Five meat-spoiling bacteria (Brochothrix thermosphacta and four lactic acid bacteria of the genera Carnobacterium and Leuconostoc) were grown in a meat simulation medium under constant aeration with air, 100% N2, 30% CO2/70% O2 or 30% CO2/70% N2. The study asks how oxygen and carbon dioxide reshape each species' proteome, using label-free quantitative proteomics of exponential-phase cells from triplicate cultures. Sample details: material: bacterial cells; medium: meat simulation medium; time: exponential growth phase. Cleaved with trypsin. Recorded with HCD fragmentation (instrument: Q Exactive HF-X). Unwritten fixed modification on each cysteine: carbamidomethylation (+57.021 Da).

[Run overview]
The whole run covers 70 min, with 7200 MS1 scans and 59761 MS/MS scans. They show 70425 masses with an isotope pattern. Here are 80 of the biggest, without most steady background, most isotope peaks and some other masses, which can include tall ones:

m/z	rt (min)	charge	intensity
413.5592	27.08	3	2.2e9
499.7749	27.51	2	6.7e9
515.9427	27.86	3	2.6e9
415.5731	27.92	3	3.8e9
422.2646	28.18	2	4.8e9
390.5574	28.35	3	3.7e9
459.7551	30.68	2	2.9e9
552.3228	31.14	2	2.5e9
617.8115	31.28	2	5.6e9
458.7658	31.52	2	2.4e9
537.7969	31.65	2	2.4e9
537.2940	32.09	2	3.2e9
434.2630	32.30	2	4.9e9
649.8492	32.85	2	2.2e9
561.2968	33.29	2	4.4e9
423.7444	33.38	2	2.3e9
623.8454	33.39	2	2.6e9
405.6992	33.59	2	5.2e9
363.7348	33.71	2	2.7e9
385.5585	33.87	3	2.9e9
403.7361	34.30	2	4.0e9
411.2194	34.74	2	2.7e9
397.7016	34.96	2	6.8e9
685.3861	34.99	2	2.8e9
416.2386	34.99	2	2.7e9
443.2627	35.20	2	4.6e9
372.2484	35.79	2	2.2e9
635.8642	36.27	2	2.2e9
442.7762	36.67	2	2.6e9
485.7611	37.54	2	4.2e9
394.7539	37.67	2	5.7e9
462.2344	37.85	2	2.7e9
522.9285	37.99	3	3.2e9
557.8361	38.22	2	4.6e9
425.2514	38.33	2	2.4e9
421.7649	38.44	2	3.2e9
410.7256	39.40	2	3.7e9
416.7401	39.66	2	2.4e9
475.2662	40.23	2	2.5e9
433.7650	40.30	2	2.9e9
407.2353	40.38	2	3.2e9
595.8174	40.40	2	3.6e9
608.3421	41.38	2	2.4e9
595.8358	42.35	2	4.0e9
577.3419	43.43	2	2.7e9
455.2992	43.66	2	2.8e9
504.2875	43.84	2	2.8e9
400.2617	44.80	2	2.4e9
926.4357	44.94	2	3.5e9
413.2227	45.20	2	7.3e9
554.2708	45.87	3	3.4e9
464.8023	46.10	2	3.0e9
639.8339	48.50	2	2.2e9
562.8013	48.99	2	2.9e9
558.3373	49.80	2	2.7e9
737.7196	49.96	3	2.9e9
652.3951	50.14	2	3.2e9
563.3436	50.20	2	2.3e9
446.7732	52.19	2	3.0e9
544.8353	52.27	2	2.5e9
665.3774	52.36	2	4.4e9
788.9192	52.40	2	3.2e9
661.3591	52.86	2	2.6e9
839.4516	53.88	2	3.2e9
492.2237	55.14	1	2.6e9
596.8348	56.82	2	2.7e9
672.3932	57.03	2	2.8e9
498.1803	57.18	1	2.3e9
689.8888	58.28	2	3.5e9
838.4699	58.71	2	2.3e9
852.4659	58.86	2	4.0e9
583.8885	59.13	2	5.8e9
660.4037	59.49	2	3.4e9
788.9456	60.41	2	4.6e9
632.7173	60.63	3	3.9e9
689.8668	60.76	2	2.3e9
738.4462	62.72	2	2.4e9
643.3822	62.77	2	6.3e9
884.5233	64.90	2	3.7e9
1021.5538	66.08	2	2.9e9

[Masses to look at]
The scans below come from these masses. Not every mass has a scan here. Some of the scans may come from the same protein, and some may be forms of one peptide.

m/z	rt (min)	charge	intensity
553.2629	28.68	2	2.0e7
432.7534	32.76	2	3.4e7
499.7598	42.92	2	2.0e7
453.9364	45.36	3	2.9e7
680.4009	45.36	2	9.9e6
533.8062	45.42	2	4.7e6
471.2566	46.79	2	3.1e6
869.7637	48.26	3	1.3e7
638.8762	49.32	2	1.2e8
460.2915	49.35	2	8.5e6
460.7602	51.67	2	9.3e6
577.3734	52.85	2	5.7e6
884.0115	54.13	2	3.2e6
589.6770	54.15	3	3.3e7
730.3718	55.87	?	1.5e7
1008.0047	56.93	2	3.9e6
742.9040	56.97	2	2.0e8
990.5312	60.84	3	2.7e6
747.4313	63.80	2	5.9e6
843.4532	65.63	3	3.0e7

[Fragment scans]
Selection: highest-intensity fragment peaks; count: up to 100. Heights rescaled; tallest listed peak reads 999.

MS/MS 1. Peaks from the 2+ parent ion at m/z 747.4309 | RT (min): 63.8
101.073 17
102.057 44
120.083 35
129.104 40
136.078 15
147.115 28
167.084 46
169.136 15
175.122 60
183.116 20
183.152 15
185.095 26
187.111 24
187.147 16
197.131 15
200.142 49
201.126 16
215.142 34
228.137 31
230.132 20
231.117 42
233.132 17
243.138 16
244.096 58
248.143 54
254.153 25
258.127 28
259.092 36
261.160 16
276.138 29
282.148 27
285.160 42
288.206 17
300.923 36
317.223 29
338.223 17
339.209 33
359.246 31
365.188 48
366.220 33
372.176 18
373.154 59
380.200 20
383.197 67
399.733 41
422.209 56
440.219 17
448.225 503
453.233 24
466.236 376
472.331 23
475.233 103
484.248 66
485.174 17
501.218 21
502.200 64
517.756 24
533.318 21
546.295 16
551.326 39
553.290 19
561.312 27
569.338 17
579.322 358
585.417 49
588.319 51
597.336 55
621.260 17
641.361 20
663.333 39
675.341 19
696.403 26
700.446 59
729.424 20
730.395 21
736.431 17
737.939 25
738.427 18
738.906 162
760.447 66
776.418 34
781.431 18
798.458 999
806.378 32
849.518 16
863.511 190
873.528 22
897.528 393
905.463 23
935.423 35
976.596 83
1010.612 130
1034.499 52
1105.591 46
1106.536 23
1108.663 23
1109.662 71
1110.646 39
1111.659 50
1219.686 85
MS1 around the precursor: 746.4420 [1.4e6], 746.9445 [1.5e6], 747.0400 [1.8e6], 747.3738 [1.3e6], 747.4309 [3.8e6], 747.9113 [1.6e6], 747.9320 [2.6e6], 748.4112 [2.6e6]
Explained peaks: 175.122: y1 +R; 475.233: y5; 588.319: y6 +I; 798.458: y8 +PI; 399.733: y8++; 897.528: y9 +V; 1010.612: y10 +I; 1111.659: y11 +T; 282.148: b3 +(pyro)-QGL; 383.197: b4 +T; 484.248: b5 +T; 597.336: b6 +I; 696.403: b7 +V; 781.431: y8-NH3; 365.188: b4-H2O; 466.236: b5-H2O; 579.322: b6-H2O; 254.153: a3; 569.338: a6; 738.427: precursor-H2O++; 169.136: VP-CO internal; 187.147: LT-CO internal; 197.131: VP internal; 215.142: LT internal; 228.137: IGG internal; 244.096: GGE internal; 285.160: IGGG internal; 101.073: imm. Q; 102.057: imm. E
Putative IDs:
1) (pyro)-QGLTTIVPIIGGGER, 0.99
Source protein: Global transcriptional regulator CodY (codY, A0A1D2KW56)
Probable second peptide in the scan: HIEPWIEEAVVEMENDGIK (3+, m/z 746.71): 147.115: y1; 317.223: y3; 380.200: b3; 546.295: y5; 663.333: b5; 675.341: y6; 776.418: b6; 806.378: y7; 905.463: b7; 935.423: y8; 1034.499: y9

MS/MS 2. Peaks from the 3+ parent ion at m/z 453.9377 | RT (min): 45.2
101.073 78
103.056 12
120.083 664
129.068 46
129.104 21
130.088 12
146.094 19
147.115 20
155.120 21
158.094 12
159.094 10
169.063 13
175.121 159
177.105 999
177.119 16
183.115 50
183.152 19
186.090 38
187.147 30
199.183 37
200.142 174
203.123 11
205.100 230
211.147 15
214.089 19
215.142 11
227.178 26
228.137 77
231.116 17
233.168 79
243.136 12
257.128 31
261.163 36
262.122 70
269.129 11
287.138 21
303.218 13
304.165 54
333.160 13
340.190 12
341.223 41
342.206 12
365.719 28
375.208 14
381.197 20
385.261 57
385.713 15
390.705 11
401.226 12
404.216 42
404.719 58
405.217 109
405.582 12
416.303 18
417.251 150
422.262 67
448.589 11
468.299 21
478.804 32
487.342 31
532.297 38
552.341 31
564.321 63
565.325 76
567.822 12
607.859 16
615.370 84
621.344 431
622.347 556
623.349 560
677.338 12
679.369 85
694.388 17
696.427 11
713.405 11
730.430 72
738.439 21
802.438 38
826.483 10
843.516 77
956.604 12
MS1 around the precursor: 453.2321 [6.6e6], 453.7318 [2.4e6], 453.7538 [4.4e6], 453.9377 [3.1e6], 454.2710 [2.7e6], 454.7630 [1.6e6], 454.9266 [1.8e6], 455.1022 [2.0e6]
Explained peaks: 175.121: y1 +R; 303.218: y2 +K; 416.303: y3 +L; 487.342: y4 +A; 730.430: y6 +NE; 365.719: y6++; 843.516: y7 +L; 422.262: y7++; 956.604: y8 +I; 478.804: y8++; 552.341: y9++ +F; 129.068: b2 +AG; 257.128: b3 +Q; 158.094: y1-NH3; 200.142: y3-NH3++; 713.405: y6-NH3; 826.483: y7-NH3; 607.859: y10-NH3++; 101.073: a2; 333.160: GQF internal; 341.223: ILN internal; 120.083: imm. F
Putative IDs:
1) AGQFILNEALKR, 0.99
Source protein: NAD(P)-dependent oxidoreductase (BTBSAS_10138, A0A1D2LC33)

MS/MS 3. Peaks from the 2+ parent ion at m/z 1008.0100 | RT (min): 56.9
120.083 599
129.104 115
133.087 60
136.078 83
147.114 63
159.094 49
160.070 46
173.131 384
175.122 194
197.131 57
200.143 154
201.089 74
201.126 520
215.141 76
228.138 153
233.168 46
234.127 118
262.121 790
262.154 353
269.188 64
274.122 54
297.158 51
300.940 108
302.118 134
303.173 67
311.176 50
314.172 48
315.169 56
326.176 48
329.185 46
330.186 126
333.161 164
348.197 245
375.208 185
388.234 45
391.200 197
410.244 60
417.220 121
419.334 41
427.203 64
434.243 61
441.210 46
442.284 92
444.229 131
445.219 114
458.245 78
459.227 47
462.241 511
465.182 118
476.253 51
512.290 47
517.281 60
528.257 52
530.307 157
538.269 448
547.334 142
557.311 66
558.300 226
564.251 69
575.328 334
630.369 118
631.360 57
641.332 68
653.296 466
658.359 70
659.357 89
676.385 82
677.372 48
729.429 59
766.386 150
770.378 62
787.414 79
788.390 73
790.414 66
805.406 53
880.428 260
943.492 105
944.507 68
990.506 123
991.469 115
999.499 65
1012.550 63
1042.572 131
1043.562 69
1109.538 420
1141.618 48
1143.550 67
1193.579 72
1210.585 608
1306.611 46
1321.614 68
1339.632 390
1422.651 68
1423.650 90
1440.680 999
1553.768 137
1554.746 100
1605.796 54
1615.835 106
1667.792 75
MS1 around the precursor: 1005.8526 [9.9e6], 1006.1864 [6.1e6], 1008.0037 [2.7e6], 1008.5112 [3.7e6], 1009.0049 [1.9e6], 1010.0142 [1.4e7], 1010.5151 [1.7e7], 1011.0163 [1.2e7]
Explained peaks: 175.122: y1 +R; 262.154: y2 +S; 391.200: y3 +E; 538.269: y4 +F; 653.296: y5 +D; 766.386: y6 +I; 880.428: y7 +N; 1109.538: y9 +TQ; 1210.585: y10 +T; 1339.632: y11 +E; 1440.680: y12 +T; 1553.768: y13 +I; 201.126: b2 +SL; 348.197: b3 +F; 462.241: b4 +N; 575.328: b5 +I; 991.469: y8-NH3; 1321.614: y11-H2O; 1423.650: y12-NH3; 330.186: b3-H2O; 444.229: b4-H2O; 445.219: b4-NH3; 557.311: b5-H2O; 558.300: b5-NH3; 658.359: b6-H2O; 787.414: b7-H2O; 788.390: b7-NH3; 173.131: a2; 434.243: a4; 547.334: a5; 999.499: precursor-NH3++; 197.131: IT-H2O internal; 200.143: NI-CO internal; 215.141: IT internal; 228.138: NI internal; 234.127: FN-CO internal; 262.121: FN internal; 311.176: NIT-H2O internal; 329.185: NIT internal; 375.208: LFN internal; 476.253: FNIT internal; 120.083: imm. F
Putative IDs:
1) SLFNITETTQNIDFESR, 0.99
Source protein: Global transcriptional regulator CodY (codY, A0A1D2KW56)

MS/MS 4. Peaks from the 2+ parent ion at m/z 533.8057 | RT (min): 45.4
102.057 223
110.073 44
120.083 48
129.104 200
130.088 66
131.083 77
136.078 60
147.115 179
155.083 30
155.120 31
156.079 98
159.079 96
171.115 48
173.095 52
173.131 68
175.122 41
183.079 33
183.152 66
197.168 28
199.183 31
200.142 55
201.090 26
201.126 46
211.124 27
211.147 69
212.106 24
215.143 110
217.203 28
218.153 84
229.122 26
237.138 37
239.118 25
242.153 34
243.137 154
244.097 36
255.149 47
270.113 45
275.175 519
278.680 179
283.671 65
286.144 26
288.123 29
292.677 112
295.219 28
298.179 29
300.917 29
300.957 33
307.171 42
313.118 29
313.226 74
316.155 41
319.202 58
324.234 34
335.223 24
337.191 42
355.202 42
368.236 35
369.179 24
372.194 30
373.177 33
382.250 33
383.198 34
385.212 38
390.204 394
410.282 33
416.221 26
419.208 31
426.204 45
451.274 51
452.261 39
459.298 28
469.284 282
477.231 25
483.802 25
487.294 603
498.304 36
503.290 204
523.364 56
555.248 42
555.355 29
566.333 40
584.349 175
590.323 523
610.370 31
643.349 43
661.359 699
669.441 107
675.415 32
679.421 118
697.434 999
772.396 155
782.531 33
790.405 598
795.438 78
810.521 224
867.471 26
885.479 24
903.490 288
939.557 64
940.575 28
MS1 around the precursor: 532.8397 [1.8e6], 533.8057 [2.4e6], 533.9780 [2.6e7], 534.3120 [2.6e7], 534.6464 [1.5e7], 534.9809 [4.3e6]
Explained peaks: 156.079: y1 +H; 255.149: y2 +V; 368.236: y3 +L; 610.370: y5 +EI; 159.079: b2 +SA; 237.138: y2-H2O; 131.083: a2; 102.057: imm. E; 110.073: imm. H
Putative IDs:
1) SALGQEILVH, 0.35
Source protein: PTS glucose transporter subunit IIA (ypqE, A0A1D2KY84), if the peptide is right

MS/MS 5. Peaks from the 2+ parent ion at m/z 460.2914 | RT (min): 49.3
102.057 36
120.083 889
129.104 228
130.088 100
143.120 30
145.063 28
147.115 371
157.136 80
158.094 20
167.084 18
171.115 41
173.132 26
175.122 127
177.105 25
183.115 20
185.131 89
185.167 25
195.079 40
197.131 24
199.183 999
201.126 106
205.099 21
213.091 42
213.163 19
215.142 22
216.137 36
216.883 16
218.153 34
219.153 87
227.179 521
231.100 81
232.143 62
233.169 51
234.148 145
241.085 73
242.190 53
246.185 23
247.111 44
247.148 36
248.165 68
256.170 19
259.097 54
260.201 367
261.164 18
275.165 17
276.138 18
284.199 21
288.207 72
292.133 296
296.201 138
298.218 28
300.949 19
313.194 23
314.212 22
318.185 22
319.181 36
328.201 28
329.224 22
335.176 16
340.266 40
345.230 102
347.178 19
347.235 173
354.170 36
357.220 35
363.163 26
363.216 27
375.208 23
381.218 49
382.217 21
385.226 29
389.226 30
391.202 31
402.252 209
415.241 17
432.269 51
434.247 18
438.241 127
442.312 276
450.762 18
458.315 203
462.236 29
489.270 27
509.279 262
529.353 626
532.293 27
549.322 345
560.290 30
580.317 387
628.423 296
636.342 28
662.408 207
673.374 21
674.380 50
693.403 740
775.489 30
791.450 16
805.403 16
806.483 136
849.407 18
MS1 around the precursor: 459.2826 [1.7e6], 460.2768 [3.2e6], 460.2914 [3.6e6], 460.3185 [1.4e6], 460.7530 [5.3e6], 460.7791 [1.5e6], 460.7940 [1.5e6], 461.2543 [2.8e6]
Explained peaks: 147.115: y1 +K; 234.148: y2 +S; 381.218: y3 +F; 438.241: y4 +G; 509.279: y5 +A; 580.317: y6 +A; 693.403: y7 +L; 806.483: y8 +L; 227.179: b2 +LL; 340.266: b3 +L; 129.104: y1-H2O; 130.088: y1-NH3; 216.137: y2-H2O; 199.183: a2; 157.136: LA-CO internal; 177.105: GF-CO internal; 185.131: LA internal; 205.099: GF internal; 256.170: LAA internal; 276.138: AGF internal; 292.133: GFS internal; 298.218: LLA internal; 313.194: LAAG internal; 347.178: AAGF internal; 120.083: imm. F
Putative IDs:
1) LLLAAGFSK, 0.99
Source protein: Class I SAM-dependent methyltransferase (yqeM, A0A1D2LZ68)
Probable second peptide in the scan: EELFNLR (2+, m/z 460.75): 175.122: y1; 259.097: b2; 288.207: y2; 402.252: y3; 549.322: y4; 662.408: y5; 791.450: y6

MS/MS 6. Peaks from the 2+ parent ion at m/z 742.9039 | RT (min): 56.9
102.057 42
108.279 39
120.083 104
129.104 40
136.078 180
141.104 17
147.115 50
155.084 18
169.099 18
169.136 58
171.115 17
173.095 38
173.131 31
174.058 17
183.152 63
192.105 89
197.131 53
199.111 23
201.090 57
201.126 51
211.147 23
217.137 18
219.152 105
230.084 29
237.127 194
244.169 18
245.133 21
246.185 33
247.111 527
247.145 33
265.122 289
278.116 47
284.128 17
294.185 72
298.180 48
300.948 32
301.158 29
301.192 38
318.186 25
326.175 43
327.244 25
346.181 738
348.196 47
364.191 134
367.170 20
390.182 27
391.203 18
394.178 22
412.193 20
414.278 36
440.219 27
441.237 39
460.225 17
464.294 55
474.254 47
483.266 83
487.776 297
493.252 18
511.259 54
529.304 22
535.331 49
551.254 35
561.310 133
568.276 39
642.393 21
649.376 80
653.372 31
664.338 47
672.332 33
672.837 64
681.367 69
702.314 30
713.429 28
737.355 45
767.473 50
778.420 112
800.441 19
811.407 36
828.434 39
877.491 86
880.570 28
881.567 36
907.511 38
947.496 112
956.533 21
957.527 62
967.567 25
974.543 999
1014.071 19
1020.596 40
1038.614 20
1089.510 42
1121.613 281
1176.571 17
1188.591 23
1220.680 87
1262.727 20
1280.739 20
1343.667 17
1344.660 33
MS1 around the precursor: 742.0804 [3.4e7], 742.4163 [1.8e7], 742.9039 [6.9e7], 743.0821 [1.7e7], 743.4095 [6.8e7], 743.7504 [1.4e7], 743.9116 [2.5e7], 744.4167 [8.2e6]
Explained peaks: 147.115: y1 +K; 294.185: y2 +F; 464.294: y4 +GI; 535.331: y5 +A; 649.376: y6 +N; 778.420: y7 +E; 877.491: y8 +V; 974.543: y9 +P; 487.776: y9++; 1121.613: y10 +F; 561.310: y10++; 1220.680: y11 +V; 265.122: b2 +YT; 364.191: b3 +V; 511.259: b4 +F; 129.104: y1-H2O; 956.533: y9-H2O; 247.111: b2-H2O; 346.181: b3-H2O; 493.252: b4-H2O; 237.127: a2; 483.266: a4; 169.136: PV-CO internal; 171.115: GI internal; 173.131: TV-CO internal; 197.131: PV internal; 201.126: TV internal; 217.137: FP-CO internal; 219.152: VF-CO internal; 245.133: FP internal; 247.145: VF internal; 318.186: GIF internal; 326.175: PVE internal; 348.196: TVF internal; 440.219: PVEN internal; 568.276: PVENAG internal; 102.057: imm. E; 120.083: imm. F; 136.078: imm. Y
Putative IDs:
1) YTVFPVENAGIFK, 0.99
Source protein: Global transcriptional regulator CodY (codY, A0A1D2KW56)
Probable second peptide in the scan: EAITVRPGTLLEPINFDDVK (3+, m/z 743.08): 201.090: b2; 246.185: y2; 737.355: y6; 947.496: y8; 1038.614: b10; 1280.739: b12

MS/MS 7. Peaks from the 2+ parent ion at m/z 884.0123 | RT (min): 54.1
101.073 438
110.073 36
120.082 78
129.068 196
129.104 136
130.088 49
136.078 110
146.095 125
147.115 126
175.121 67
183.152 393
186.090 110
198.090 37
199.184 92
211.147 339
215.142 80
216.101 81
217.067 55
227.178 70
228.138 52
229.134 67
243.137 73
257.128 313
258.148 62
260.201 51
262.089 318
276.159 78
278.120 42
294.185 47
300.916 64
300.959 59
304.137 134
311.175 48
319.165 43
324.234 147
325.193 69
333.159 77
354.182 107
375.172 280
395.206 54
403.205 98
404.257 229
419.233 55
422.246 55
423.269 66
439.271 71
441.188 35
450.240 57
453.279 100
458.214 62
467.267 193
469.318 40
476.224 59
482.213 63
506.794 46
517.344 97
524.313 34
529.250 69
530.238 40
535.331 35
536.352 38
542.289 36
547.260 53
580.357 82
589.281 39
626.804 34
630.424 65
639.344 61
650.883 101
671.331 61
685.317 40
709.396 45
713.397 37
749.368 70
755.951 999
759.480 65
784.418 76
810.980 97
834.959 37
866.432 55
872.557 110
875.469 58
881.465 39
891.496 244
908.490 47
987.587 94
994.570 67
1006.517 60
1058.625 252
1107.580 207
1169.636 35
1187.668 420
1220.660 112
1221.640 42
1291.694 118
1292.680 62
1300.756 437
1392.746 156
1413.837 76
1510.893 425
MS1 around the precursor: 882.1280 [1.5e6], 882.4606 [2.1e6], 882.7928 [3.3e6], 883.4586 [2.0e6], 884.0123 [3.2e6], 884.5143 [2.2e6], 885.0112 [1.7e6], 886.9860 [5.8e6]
Explained peaks: 147.115: y1 +K; 276.159: y2 +E; 404.257: y3 +K; 517.344: y4 +I; 630.424: y5 +L; 872.557: y7 +LE; 987.587: y8 +D; 1058.625: y9 +A; 1187.668: y10 +E; 1300.756: y11 +I; 650.883: y11++; 1413.837: y12 +I; 1510.893: y13 +P; 755.951: y13++; 129.068: b2 +AG; 257.128: b3 +Q; 354.182: b4 +P; 467.267: b5 +I; 580.357: b6 +I; 709.396: b7 +E; 129.104: y1-H2O; 130.088: y1-NH3; 258.148: y2-H2O; 810.980: y14-H2O++; 450.240: b5-NH3; 101.073: a2; 229.134: a3; 439.271: a5; 183.152: PI-CO internal; 186.090: GQ internal; 199.184: II-CO internal; 211.147: PI internal; 215.142: IE-CO internal; 227.178: II internal; 243.137: IE internal; 324.234: PII internal; 453.279: PIIE internal; 524.313: PIIEA internal; 639.344: PIIEAD internal
Putative IDs:
1) AGQPIIEADLELIKEK, 0.99
Source protein: PTS glucose transporter subunit IIA (ypqE, A0A1D2KY84)

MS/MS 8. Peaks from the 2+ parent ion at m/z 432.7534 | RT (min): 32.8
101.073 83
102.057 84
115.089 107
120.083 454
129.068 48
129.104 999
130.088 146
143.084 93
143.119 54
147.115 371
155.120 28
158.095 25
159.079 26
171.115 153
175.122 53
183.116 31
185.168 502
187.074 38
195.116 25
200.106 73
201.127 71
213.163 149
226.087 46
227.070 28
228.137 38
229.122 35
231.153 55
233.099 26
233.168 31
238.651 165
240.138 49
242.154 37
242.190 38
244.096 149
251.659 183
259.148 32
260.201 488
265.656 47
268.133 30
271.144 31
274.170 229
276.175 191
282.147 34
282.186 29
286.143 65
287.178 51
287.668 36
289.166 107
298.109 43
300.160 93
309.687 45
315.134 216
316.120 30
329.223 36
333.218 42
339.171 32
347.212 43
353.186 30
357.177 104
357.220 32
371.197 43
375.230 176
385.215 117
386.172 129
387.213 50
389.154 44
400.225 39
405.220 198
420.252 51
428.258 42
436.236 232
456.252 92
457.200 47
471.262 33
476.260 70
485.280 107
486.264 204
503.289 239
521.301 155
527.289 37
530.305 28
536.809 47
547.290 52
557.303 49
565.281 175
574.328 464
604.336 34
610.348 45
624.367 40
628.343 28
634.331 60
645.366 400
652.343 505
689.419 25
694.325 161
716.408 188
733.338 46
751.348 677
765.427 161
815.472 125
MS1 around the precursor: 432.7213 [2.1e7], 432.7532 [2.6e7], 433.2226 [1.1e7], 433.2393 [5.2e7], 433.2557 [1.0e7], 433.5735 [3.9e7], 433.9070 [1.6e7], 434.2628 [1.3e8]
Explained peaks: 147.115: y1 +K; 333.218: y3 +SV; 420.252: y4 +S; 521.301: y5 +T; 652.343: y6 +M; 765.427: y7 +L; 213.163: b2 +VL; 129.104: y1-H2O; 130.088: y1-NH3; 503.289: y5-H2O; 634.331: y6-H2O; 185.168: a2
Putative IDs:
1) VLMTSSVK, 0.99
Source protein: ABC transporter permease (BTBSAS_90115, A0A1D2KYL0)

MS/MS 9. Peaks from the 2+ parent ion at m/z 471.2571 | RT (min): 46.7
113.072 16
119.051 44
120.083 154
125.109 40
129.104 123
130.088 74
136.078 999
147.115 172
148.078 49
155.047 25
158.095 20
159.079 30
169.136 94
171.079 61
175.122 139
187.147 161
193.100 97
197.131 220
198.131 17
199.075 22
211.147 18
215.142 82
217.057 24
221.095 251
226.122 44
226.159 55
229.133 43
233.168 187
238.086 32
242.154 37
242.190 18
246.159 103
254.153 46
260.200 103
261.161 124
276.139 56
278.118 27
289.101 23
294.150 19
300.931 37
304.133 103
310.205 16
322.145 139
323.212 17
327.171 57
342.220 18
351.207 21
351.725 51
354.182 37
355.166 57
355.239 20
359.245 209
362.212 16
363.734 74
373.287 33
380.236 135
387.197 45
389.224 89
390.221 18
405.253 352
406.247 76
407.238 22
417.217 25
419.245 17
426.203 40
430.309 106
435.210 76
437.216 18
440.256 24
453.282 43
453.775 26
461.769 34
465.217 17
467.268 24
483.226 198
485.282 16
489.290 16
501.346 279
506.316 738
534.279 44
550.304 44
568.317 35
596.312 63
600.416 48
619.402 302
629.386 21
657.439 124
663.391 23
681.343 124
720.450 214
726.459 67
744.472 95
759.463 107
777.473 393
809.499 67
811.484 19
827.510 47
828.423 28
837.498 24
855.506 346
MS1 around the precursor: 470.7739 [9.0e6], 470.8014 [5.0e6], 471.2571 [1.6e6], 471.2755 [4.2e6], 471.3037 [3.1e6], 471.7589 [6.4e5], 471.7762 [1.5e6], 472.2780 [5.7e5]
Explained peaks: 147.115: y1 +K; 435.210: y3 +CQ; 534.279: y4 +V; 681.343: y5 +F; 828.423: y6 +F; 261.161: b2 +LF; 129.104: y1-H2O; 130.088: y1-NH3; 390.221: b3-H2O; 489.290: b4-H2O; 233.168: a2; 380.236: a3; 120.083: imm. F
Putative IDs:
1) LFFVCQK, 0.90
Source protein: Class I SAM-dependent methyltransferase (yqeM, A0A1D2LZ68)
Probable second peptide in the scan: YGTLFIAR (2+, m/z 470.77): 175.122: y1; 221.095: b2; 246.159: y2; 322.145: b3; 359.245: y3; 506.316: y4; 619.402: y5; 720.450: y6; 777.473: y7

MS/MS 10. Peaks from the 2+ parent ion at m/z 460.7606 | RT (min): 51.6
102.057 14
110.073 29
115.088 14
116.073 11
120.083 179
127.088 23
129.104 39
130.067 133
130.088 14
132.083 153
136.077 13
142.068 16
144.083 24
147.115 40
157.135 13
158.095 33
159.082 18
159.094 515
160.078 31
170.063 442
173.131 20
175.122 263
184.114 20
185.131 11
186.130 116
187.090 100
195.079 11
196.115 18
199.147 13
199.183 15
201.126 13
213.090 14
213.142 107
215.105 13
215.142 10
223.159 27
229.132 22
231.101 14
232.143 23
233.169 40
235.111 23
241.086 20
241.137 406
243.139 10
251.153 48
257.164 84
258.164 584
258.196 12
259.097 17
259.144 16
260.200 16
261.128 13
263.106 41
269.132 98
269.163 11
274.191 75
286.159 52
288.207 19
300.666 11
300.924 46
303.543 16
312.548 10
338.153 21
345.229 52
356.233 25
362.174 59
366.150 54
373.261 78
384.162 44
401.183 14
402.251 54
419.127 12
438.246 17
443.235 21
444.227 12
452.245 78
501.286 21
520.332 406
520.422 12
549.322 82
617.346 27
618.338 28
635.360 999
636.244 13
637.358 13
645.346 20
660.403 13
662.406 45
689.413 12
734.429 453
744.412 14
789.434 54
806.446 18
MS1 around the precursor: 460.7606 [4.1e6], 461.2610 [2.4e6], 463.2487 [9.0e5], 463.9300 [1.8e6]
Explained peaks: 175.122: y1 +R; 274.191: y2 +V; 373.261: y3 +V; 520.332: y4 +F; 635.360: y5 +D; 734.429: y6 +V; 286.159: b2 +WV; 401.183: b3 +D; 158.095: y1-NH3; 257.164: y2-NH3; 356.233: y3-NH3; 617.346: y5-H2O; 618.338: y5-NH3; 258.164: a2; 452.245: precursor-NH3++; 199.147: VV internal; 215.105: VD internal; 235.111: DF-CO internal; 263.106: DF internal; 362.174: VDF internal; 120.083: imm. F; 159.094: imm. W
Putative IDs:
1) WVDFVVR, 0.99
Source protein: Class I SAM-dependent methyltransferase (yqeM, A0A1D2LZ68)

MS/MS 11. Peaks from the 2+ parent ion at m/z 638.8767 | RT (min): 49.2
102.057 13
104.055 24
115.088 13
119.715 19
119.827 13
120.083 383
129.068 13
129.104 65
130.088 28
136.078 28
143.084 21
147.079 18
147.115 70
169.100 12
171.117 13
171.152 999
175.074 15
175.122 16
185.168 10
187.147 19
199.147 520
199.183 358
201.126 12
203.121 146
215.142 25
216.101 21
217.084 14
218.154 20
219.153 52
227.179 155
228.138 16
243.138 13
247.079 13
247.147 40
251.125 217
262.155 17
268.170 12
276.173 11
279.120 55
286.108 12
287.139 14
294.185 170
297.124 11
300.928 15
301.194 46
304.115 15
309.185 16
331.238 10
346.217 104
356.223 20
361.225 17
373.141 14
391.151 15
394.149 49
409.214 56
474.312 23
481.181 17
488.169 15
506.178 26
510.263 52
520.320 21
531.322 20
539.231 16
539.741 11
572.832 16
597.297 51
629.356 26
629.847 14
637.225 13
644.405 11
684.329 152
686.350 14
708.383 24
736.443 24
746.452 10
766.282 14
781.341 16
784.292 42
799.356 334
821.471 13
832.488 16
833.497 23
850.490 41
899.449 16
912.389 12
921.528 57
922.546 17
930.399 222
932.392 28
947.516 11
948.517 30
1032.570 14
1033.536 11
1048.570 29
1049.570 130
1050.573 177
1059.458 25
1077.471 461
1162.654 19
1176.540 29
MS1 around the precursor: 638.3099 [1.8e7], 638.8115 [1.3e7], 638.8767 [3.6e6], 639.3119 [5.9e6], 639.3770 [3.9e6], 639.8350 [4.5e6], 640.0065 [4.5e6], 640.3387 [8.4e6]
Explained peaks: 175.122: y1 +R; 262.155: y2 +S; 361.225: y3 +V; 474.312: y4 +I; 736.443: y6 +VY; 850.490: y7 +N; 921.528: y8 +A; 1050.573: y9 +E; 227.179: b2 +LI; 356.223: b3 +E; 1032.570: y9-H2O; 199.183: a2; 102.057: imm. E; 136.078: imm. Y
Putative IDs:
1) LIEANVYIVSR, 0.90
Source protein: Global transcriptional regulator CodY (codY, A0A1D2KW56)
Probable second peptide in the scan: VVFMDSSTDFK (2+, m/z 638.31): 147.115: y1; 199.147: b2; 294.185: y2; 346.217: b3; 409.214: y3; 510.263: y4; 597.297: y5; 684.329: y6; 799.356: y7; 930.399: y8; 1077.471: y9; 1176.540: y10

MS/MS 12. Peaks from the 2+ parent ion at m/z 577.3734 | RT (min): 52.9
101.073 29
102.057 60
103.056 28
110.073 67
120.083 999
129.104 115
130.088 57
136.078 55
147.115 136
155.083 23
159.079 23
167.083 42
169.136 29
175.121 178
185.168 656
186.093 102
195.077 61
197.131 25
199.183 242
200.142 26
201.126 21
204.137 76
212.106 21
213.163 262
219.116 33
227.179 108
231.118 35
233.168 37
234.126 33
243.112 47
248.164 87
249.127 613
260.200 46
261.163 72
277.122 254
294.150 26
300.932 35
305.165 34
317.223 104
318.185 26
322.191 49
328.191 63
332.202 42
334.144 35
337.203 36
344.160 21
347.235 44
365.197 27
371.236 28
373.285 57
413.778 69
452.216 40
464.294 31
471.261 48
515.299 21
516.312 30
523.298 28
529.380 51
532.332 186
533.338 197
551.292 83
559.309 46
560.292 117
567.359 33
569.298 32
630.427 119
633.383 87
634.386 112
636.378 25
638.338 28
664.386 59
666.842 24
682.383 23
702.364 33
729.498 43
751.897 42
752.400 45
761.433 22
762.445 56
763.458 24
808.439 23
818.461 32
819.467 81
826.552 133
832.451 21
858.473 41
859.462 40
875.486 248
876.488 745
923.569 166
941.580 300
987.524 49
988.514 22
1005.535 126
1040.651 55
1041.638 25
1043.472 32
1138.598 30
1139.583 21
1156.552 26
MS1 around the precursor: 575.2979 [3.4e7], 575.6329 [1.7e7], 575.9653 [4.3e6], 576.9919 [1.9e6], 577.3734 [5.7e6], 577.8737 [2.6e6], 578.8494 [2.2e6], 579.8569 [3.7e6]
Explained peaks: 147.115: y1 +K; 260.200: y2 +I; 373.285: y3 +L; 529.380: y5 +GV; 630.427: y6 +T; 729.498: y7 +V; 826.552: y8 +P; 413.778: y8++; 941.580: y9 +S(fo); 1040.651: y10 +V; 213.163: b2 +IV; 328.191: b3 +S(fo); 682.383: b7; 129.104: y1-H2O; 130.088: y1-NH3; 923.569: y9-H2O; 185.168: a2; 371.236: TGVL internal; 567.359: PVTGVL internal
Putative IDs:
1) IVS(fo)PVTGVLIK, 0.90
Source protein: PTS glucose transporter subunit IIA (ypqE, A0A1D2KY84)

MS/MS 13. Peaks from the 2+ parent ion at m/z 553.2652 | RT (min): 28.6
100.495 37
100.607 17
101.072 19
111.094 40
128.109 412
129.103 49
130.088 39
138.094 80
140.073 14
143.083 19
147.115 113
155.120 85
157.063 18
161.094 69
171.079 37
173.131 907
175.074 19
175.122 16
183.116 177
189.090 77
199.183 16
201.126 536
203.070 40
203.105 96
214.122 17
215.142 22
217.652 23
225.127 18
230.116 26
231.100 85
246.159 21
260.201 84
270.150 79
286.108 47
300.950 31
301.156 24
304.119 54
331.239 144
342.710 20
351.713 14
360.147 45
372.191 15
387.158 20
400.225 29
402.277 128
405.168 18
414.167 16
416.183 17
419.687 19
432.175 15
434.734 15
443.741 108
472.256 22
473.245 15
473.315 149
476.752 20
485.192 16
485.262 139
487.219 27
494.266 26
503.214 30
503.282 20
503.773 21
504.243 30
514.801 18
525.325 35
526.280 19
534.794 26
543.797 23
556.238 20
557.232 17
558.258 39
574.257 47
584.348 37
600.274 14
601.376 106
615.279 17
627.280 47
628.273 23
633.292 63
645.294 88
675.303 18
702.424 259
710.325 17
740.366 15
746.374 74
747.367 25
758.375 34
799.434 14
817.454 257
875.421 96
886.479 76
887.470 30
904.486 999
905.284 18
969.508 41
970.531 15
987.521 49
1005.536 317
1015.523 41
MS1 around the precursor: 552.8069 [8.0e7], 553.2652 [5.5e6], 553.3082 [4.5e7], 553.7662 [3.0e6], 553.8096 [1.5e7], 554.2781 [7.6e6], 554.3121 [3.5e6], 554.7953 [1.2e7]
Explained peaks: 175.122: y1 +R; 246.159: y2 +A; 504.243: y4 +EE; 633.292: y5 +E; 746.374: y6 +I; 875.421: y7 +E; 231.100: b2 +TE; 360.147: b3 +E; 487.219: y4-NH3; 615.279: y5-H2O; 203.105: a2
Putative IDs:
1) TEEIEEEAR, 0.90
Source protein: Global transcriptional regulator CodY (codY, A0A1D2KW56)
Probable second peptide in the scan: VTSDTQAAALK (2+, m/z 552.81): 147.115: y1; 201.126: b2; 260.201: y2; 331.239: y3; 402.277: y4; 473.315: y5; 601.376: y6; 702.424: y7; 817.454: y8; 904.486: y9; 1005.536: y10

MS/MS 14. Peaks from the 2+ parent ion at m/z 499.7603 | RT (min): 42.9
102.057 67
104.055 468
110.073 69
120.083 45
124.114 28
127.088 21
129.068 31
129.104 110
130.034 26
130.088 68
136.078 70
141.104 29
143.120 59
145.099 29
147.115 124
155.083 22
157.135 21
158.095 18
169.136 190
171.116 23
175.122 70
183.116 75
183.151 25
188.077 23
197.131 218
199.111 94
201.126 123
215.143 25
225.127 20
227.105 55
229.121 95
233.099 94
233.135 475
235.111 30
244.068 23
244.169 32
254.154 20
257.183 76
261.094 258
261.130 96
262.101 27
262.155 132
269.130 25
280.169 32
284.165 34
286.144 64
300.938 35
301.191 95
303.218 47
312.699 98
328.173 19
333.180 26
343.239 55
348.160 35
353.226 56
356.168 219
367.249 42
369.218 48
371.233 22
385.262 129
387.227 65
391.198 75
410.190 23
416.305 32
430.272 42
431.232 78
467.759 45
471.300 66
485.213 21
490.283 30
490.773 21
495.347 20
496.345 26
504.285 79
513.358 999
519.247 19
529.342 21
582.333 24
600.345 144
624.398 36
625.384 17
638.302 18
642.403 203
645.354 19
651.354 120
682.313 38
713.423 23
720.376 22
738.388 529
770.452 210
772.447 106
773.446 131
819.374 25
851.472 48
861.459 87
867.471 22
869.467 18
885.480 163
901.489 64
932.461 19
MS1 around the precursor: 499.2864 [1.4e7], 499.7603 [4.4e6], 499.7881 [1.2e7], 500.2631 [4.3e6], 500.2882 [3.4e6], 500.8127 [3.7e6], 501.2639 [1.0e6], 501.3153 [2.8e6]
Explained peaks: 175.122: y1 +R; 262.155: y2 +S; 391.198: y3 +E; 504.285: y4 +I; 651.354: y5 +F; 738.388: y6 +S; 851.472: y7 +I; 261.130: b2 +M(ox)I; 348.160: b3 +S; 158.095: y1-NH3; 720.376: y6-H2O; 197.131: b2-CH4SO; 284.165: b3-CH4SO; 431.232: b4-CH4SO; 233.135: a2; 467.759: precursor-CH4SO++; 102.057: imm. E; 104.055: imm. M; 120.083: imm. F
Putative IDs:
1) M(ox)ISFIESR, 0.99
Source protein: Global transcriptional regulator CodY (codY, A0A1D2KW56)

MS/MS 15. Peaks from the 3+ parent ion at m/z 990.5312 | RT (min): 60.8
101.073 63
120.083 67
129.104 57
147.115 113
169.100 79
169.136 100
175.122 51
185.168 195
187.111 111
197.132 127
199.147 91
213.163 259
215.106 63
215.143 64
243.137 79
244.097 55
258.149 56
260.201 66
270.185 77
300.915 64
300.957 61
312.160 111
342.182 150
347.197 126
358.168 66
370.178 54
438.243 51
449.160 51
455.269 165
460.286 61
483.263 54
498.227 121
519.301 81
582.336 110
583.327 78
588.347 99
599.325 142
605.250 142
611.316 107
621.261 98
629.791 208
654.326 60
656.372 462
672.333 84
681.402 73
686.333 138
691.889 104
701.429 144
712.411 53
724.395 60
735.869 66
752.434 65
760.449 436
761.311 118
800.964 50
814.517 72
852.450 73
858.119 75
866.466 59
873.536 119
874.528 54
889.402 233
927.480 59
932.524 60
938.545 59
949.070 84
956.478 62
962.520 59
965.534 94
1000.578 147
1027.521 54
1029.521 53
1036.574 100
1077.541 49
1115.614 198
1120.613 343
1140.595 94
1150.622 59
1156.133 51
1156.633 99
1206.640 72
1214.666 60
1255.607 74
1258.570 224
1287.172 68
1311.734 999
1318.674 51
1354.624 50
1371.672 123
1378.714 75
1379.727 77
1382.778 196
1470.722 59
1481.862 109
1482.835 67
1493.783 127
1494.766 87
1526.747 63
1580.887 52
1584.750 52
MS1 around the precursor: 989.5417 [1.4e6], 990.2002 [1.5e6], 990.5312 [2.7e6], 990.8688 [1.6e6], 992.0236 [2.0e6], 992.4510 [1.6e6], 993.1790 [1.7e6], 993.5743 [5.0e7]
Explained peaks: 147.115: y1 +K; 347.197: y3 +AE; 460.286: y4 +I; 588.347: y5 +Q; 701.429: y6 +I; 814.517: y7 +I; 1000.578: y9 +GE; 1115.614: y10 +D; 1214.666: y11 +V; 1311.734: y12 +P; 656.372: y12++; 1382.778: y13 +A; 691.889: y13++; 1481.862: y14 +V; 1580.887: y15 +V; 449.160: b4; 605.250: b6 +GV; 889.402: b9 +GVQ; 129.104: y1-H2O; 258.149: y2-H2O; 599.325: y11-NH3++; 244.097: GEG internal; 270.185: GIV internal; 312.160: PVD internal; 498.227: PVDGE internal; 611.316: PVDGEI internal; 101.073: imm. Q
Putative IDs:
1) MMGEGVGVQP(ox)TNGIVVAPVDGEIIQIAEK as its M+2 isotope, 0.95
Source protein: PTS glucose transporter subunit IIA (ypqE, A0A1D2KY84)

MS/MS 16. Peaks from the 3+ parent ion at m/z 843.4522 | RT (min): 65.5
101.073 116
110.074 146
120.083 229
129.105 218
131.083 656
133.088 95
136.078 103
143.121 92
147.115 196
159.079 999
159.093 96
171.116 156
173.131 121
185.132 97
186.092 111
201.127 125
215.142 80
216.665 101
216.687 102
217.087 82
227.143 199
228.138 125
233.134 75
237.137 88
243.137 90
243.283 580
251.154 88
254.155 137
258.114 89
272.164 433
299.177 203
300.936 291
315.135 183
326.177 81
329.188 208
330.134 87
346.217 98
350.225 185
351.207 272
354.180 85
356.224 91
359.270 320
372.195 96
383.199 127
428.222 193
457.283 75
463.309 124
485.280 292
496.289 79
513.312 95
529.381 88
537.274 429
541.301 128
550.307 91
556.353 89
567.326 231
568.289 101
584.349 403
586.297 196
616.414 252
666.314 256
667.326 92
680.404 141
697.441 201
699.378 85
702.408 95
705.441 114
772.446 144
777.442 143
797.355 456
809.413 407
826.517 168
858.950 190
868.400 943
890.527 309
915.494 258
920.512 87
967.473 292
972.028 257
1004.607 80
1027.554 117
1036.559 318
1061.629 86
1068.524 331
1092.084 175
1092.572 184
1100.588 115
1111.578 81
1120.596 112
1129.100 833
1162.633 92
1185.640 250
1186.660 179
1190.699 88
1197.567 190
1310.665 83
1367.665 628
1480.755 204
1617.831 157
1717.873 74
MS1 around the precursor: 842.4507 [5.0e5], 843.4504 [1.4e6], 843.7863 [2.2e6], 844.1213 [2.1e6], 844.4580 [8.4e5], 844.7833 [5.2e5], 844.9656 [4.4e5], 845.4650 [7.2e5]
Explained peaks: 147.115: y1 +K; 351.207: y3 +GF; 537.274: y5 +GE; 666.314: y6 +E; 797.355: y7 +M; 868.400: y8 +A; 967.473: y9 +V; 1068.524: y10 +T; 1197.567: y11 +E; 1310.665: y12 +L; 1367.665: y13 +G; 1480.755: y14 +I; 1617.831: y15 +H; 809.413: y15++; 858.950: y16++ +V; 915.494: y17++ +L; 972.028: y18++ +I; 1036.559: y19++ +E; 1100.588: y20++ +Q; 1129.100: y21++ +G; 1185.640: y22++ +L; 159.079: b2 +SA; 272.164: b3 +L; 329.188: b4 +G; 586.297: b6 +QE; 699.378: b7 +I; 129.105: y1-H2O; 1027.554: y19-H2O++; 1092.084: y20-NH3++; 1120.596: y21-NH3++; 254.155: b3-H2O; 568.289: b6-H2O; 772.446: b15-H2O++; 131.083: a2; 143.121: LG-CO internal; 171.116: LG internal; 173.131: TV-CO internal; 185.132: AL internal; 186.092: GQ internal; 201.127: TV internal; 215.142: EI-CO internal; 237.137: VH internal; 243.137: EI internal; 251.154: HI internal; 258.114: QE internal; 299.177: LGQ internal; 315.135: GQE internal; 350.225: LVH internal; 356.224: EIL internal; 428.222: LGQE internal; 463.309: ILVH internal; 101.073: imm. Q; 110.074: imm. H; 120.083: imm. F
Putative IDs:
1) SALGQEILVHIGLETVAMEGEGFK, 0.99
Source protein: PTS glucose transporter subunit IIA (ypqE, A0A1D2KY84)

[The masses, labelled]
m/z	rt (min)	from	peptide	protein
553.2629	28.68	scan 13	TEEIEEEAR	codY
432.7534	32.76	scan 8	VLMTSSVK	ABC transporter permease (A0A1D2KYL0)
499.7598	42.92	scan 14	M(ox)ISFIESR	codY
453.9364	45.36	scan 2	AGQFILNEALKR	NAD(P)-dependent oxidoreductase (A0A1D2LC33)
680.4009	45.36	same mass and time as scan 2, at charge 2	AGQFILNEALKR	NAD(P)-dependent oxidoreductase (A0A1D2LC33)
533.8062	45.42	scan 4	SALGQEILVH (only a guess)	ypqE, if the peptide is right
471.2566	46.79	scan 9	LFFVCQK	yqeM
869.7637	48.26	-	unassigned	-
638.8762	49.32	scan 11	LIEANVYIVSR	codY
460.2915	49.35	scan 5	LLLAAGFSK	yqeM
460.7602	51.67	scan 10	WVDFVVR	yqeM
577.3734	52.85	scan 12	IVS(fo)PVTGVLIK	ypqE
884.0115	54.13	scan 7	AGQPIIEADLELIKEK	ypqE
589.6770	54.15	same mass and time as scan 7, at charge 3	AGQPIIEADLELIKEK	ypqE
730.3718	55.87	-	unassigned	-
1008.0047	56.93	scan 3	SLFNITETTQNIDFESR	codY
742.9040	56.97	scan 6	YTVFPVENAGIFK	codY
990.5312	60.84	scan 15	MMGEGVGVQP(ox)TNGIVVAPVDGEIIQIAEK as its M+2 isotope	ypqE
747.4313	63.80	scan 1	(pyro)-QGLTTIVPIIGGGER	codY
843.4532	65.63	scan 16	SALGQEILVHIGLETVAMEGEGFK	ypqE

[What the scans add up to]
- Scans 1, 3, 6, 11, 13 and 14: 6 peptides of Global transcriptional regulator CodY (codY, A0A1D2KW56). These scans cover residues 36-46, 64-71, 80-124 and 161-169 of its 260 residues.
- Scans 5, 9 and 10: 3 peptides of Class I SAM-dependent methyltransferase (yqeM, A0A1D2LZ68). These scans cover residues 24-30, 211-219 and 238-244 of its 244 residues.
- Scans 7, 12, 15 and 16: 4 peptides of PTS glucose transporter subunit IIA (ypqE, A0A1D2KY84). These scans cover residues 17-27, 40-68, 77-100 and 111-126 of its 167 residues. Scan 4 may belong here too.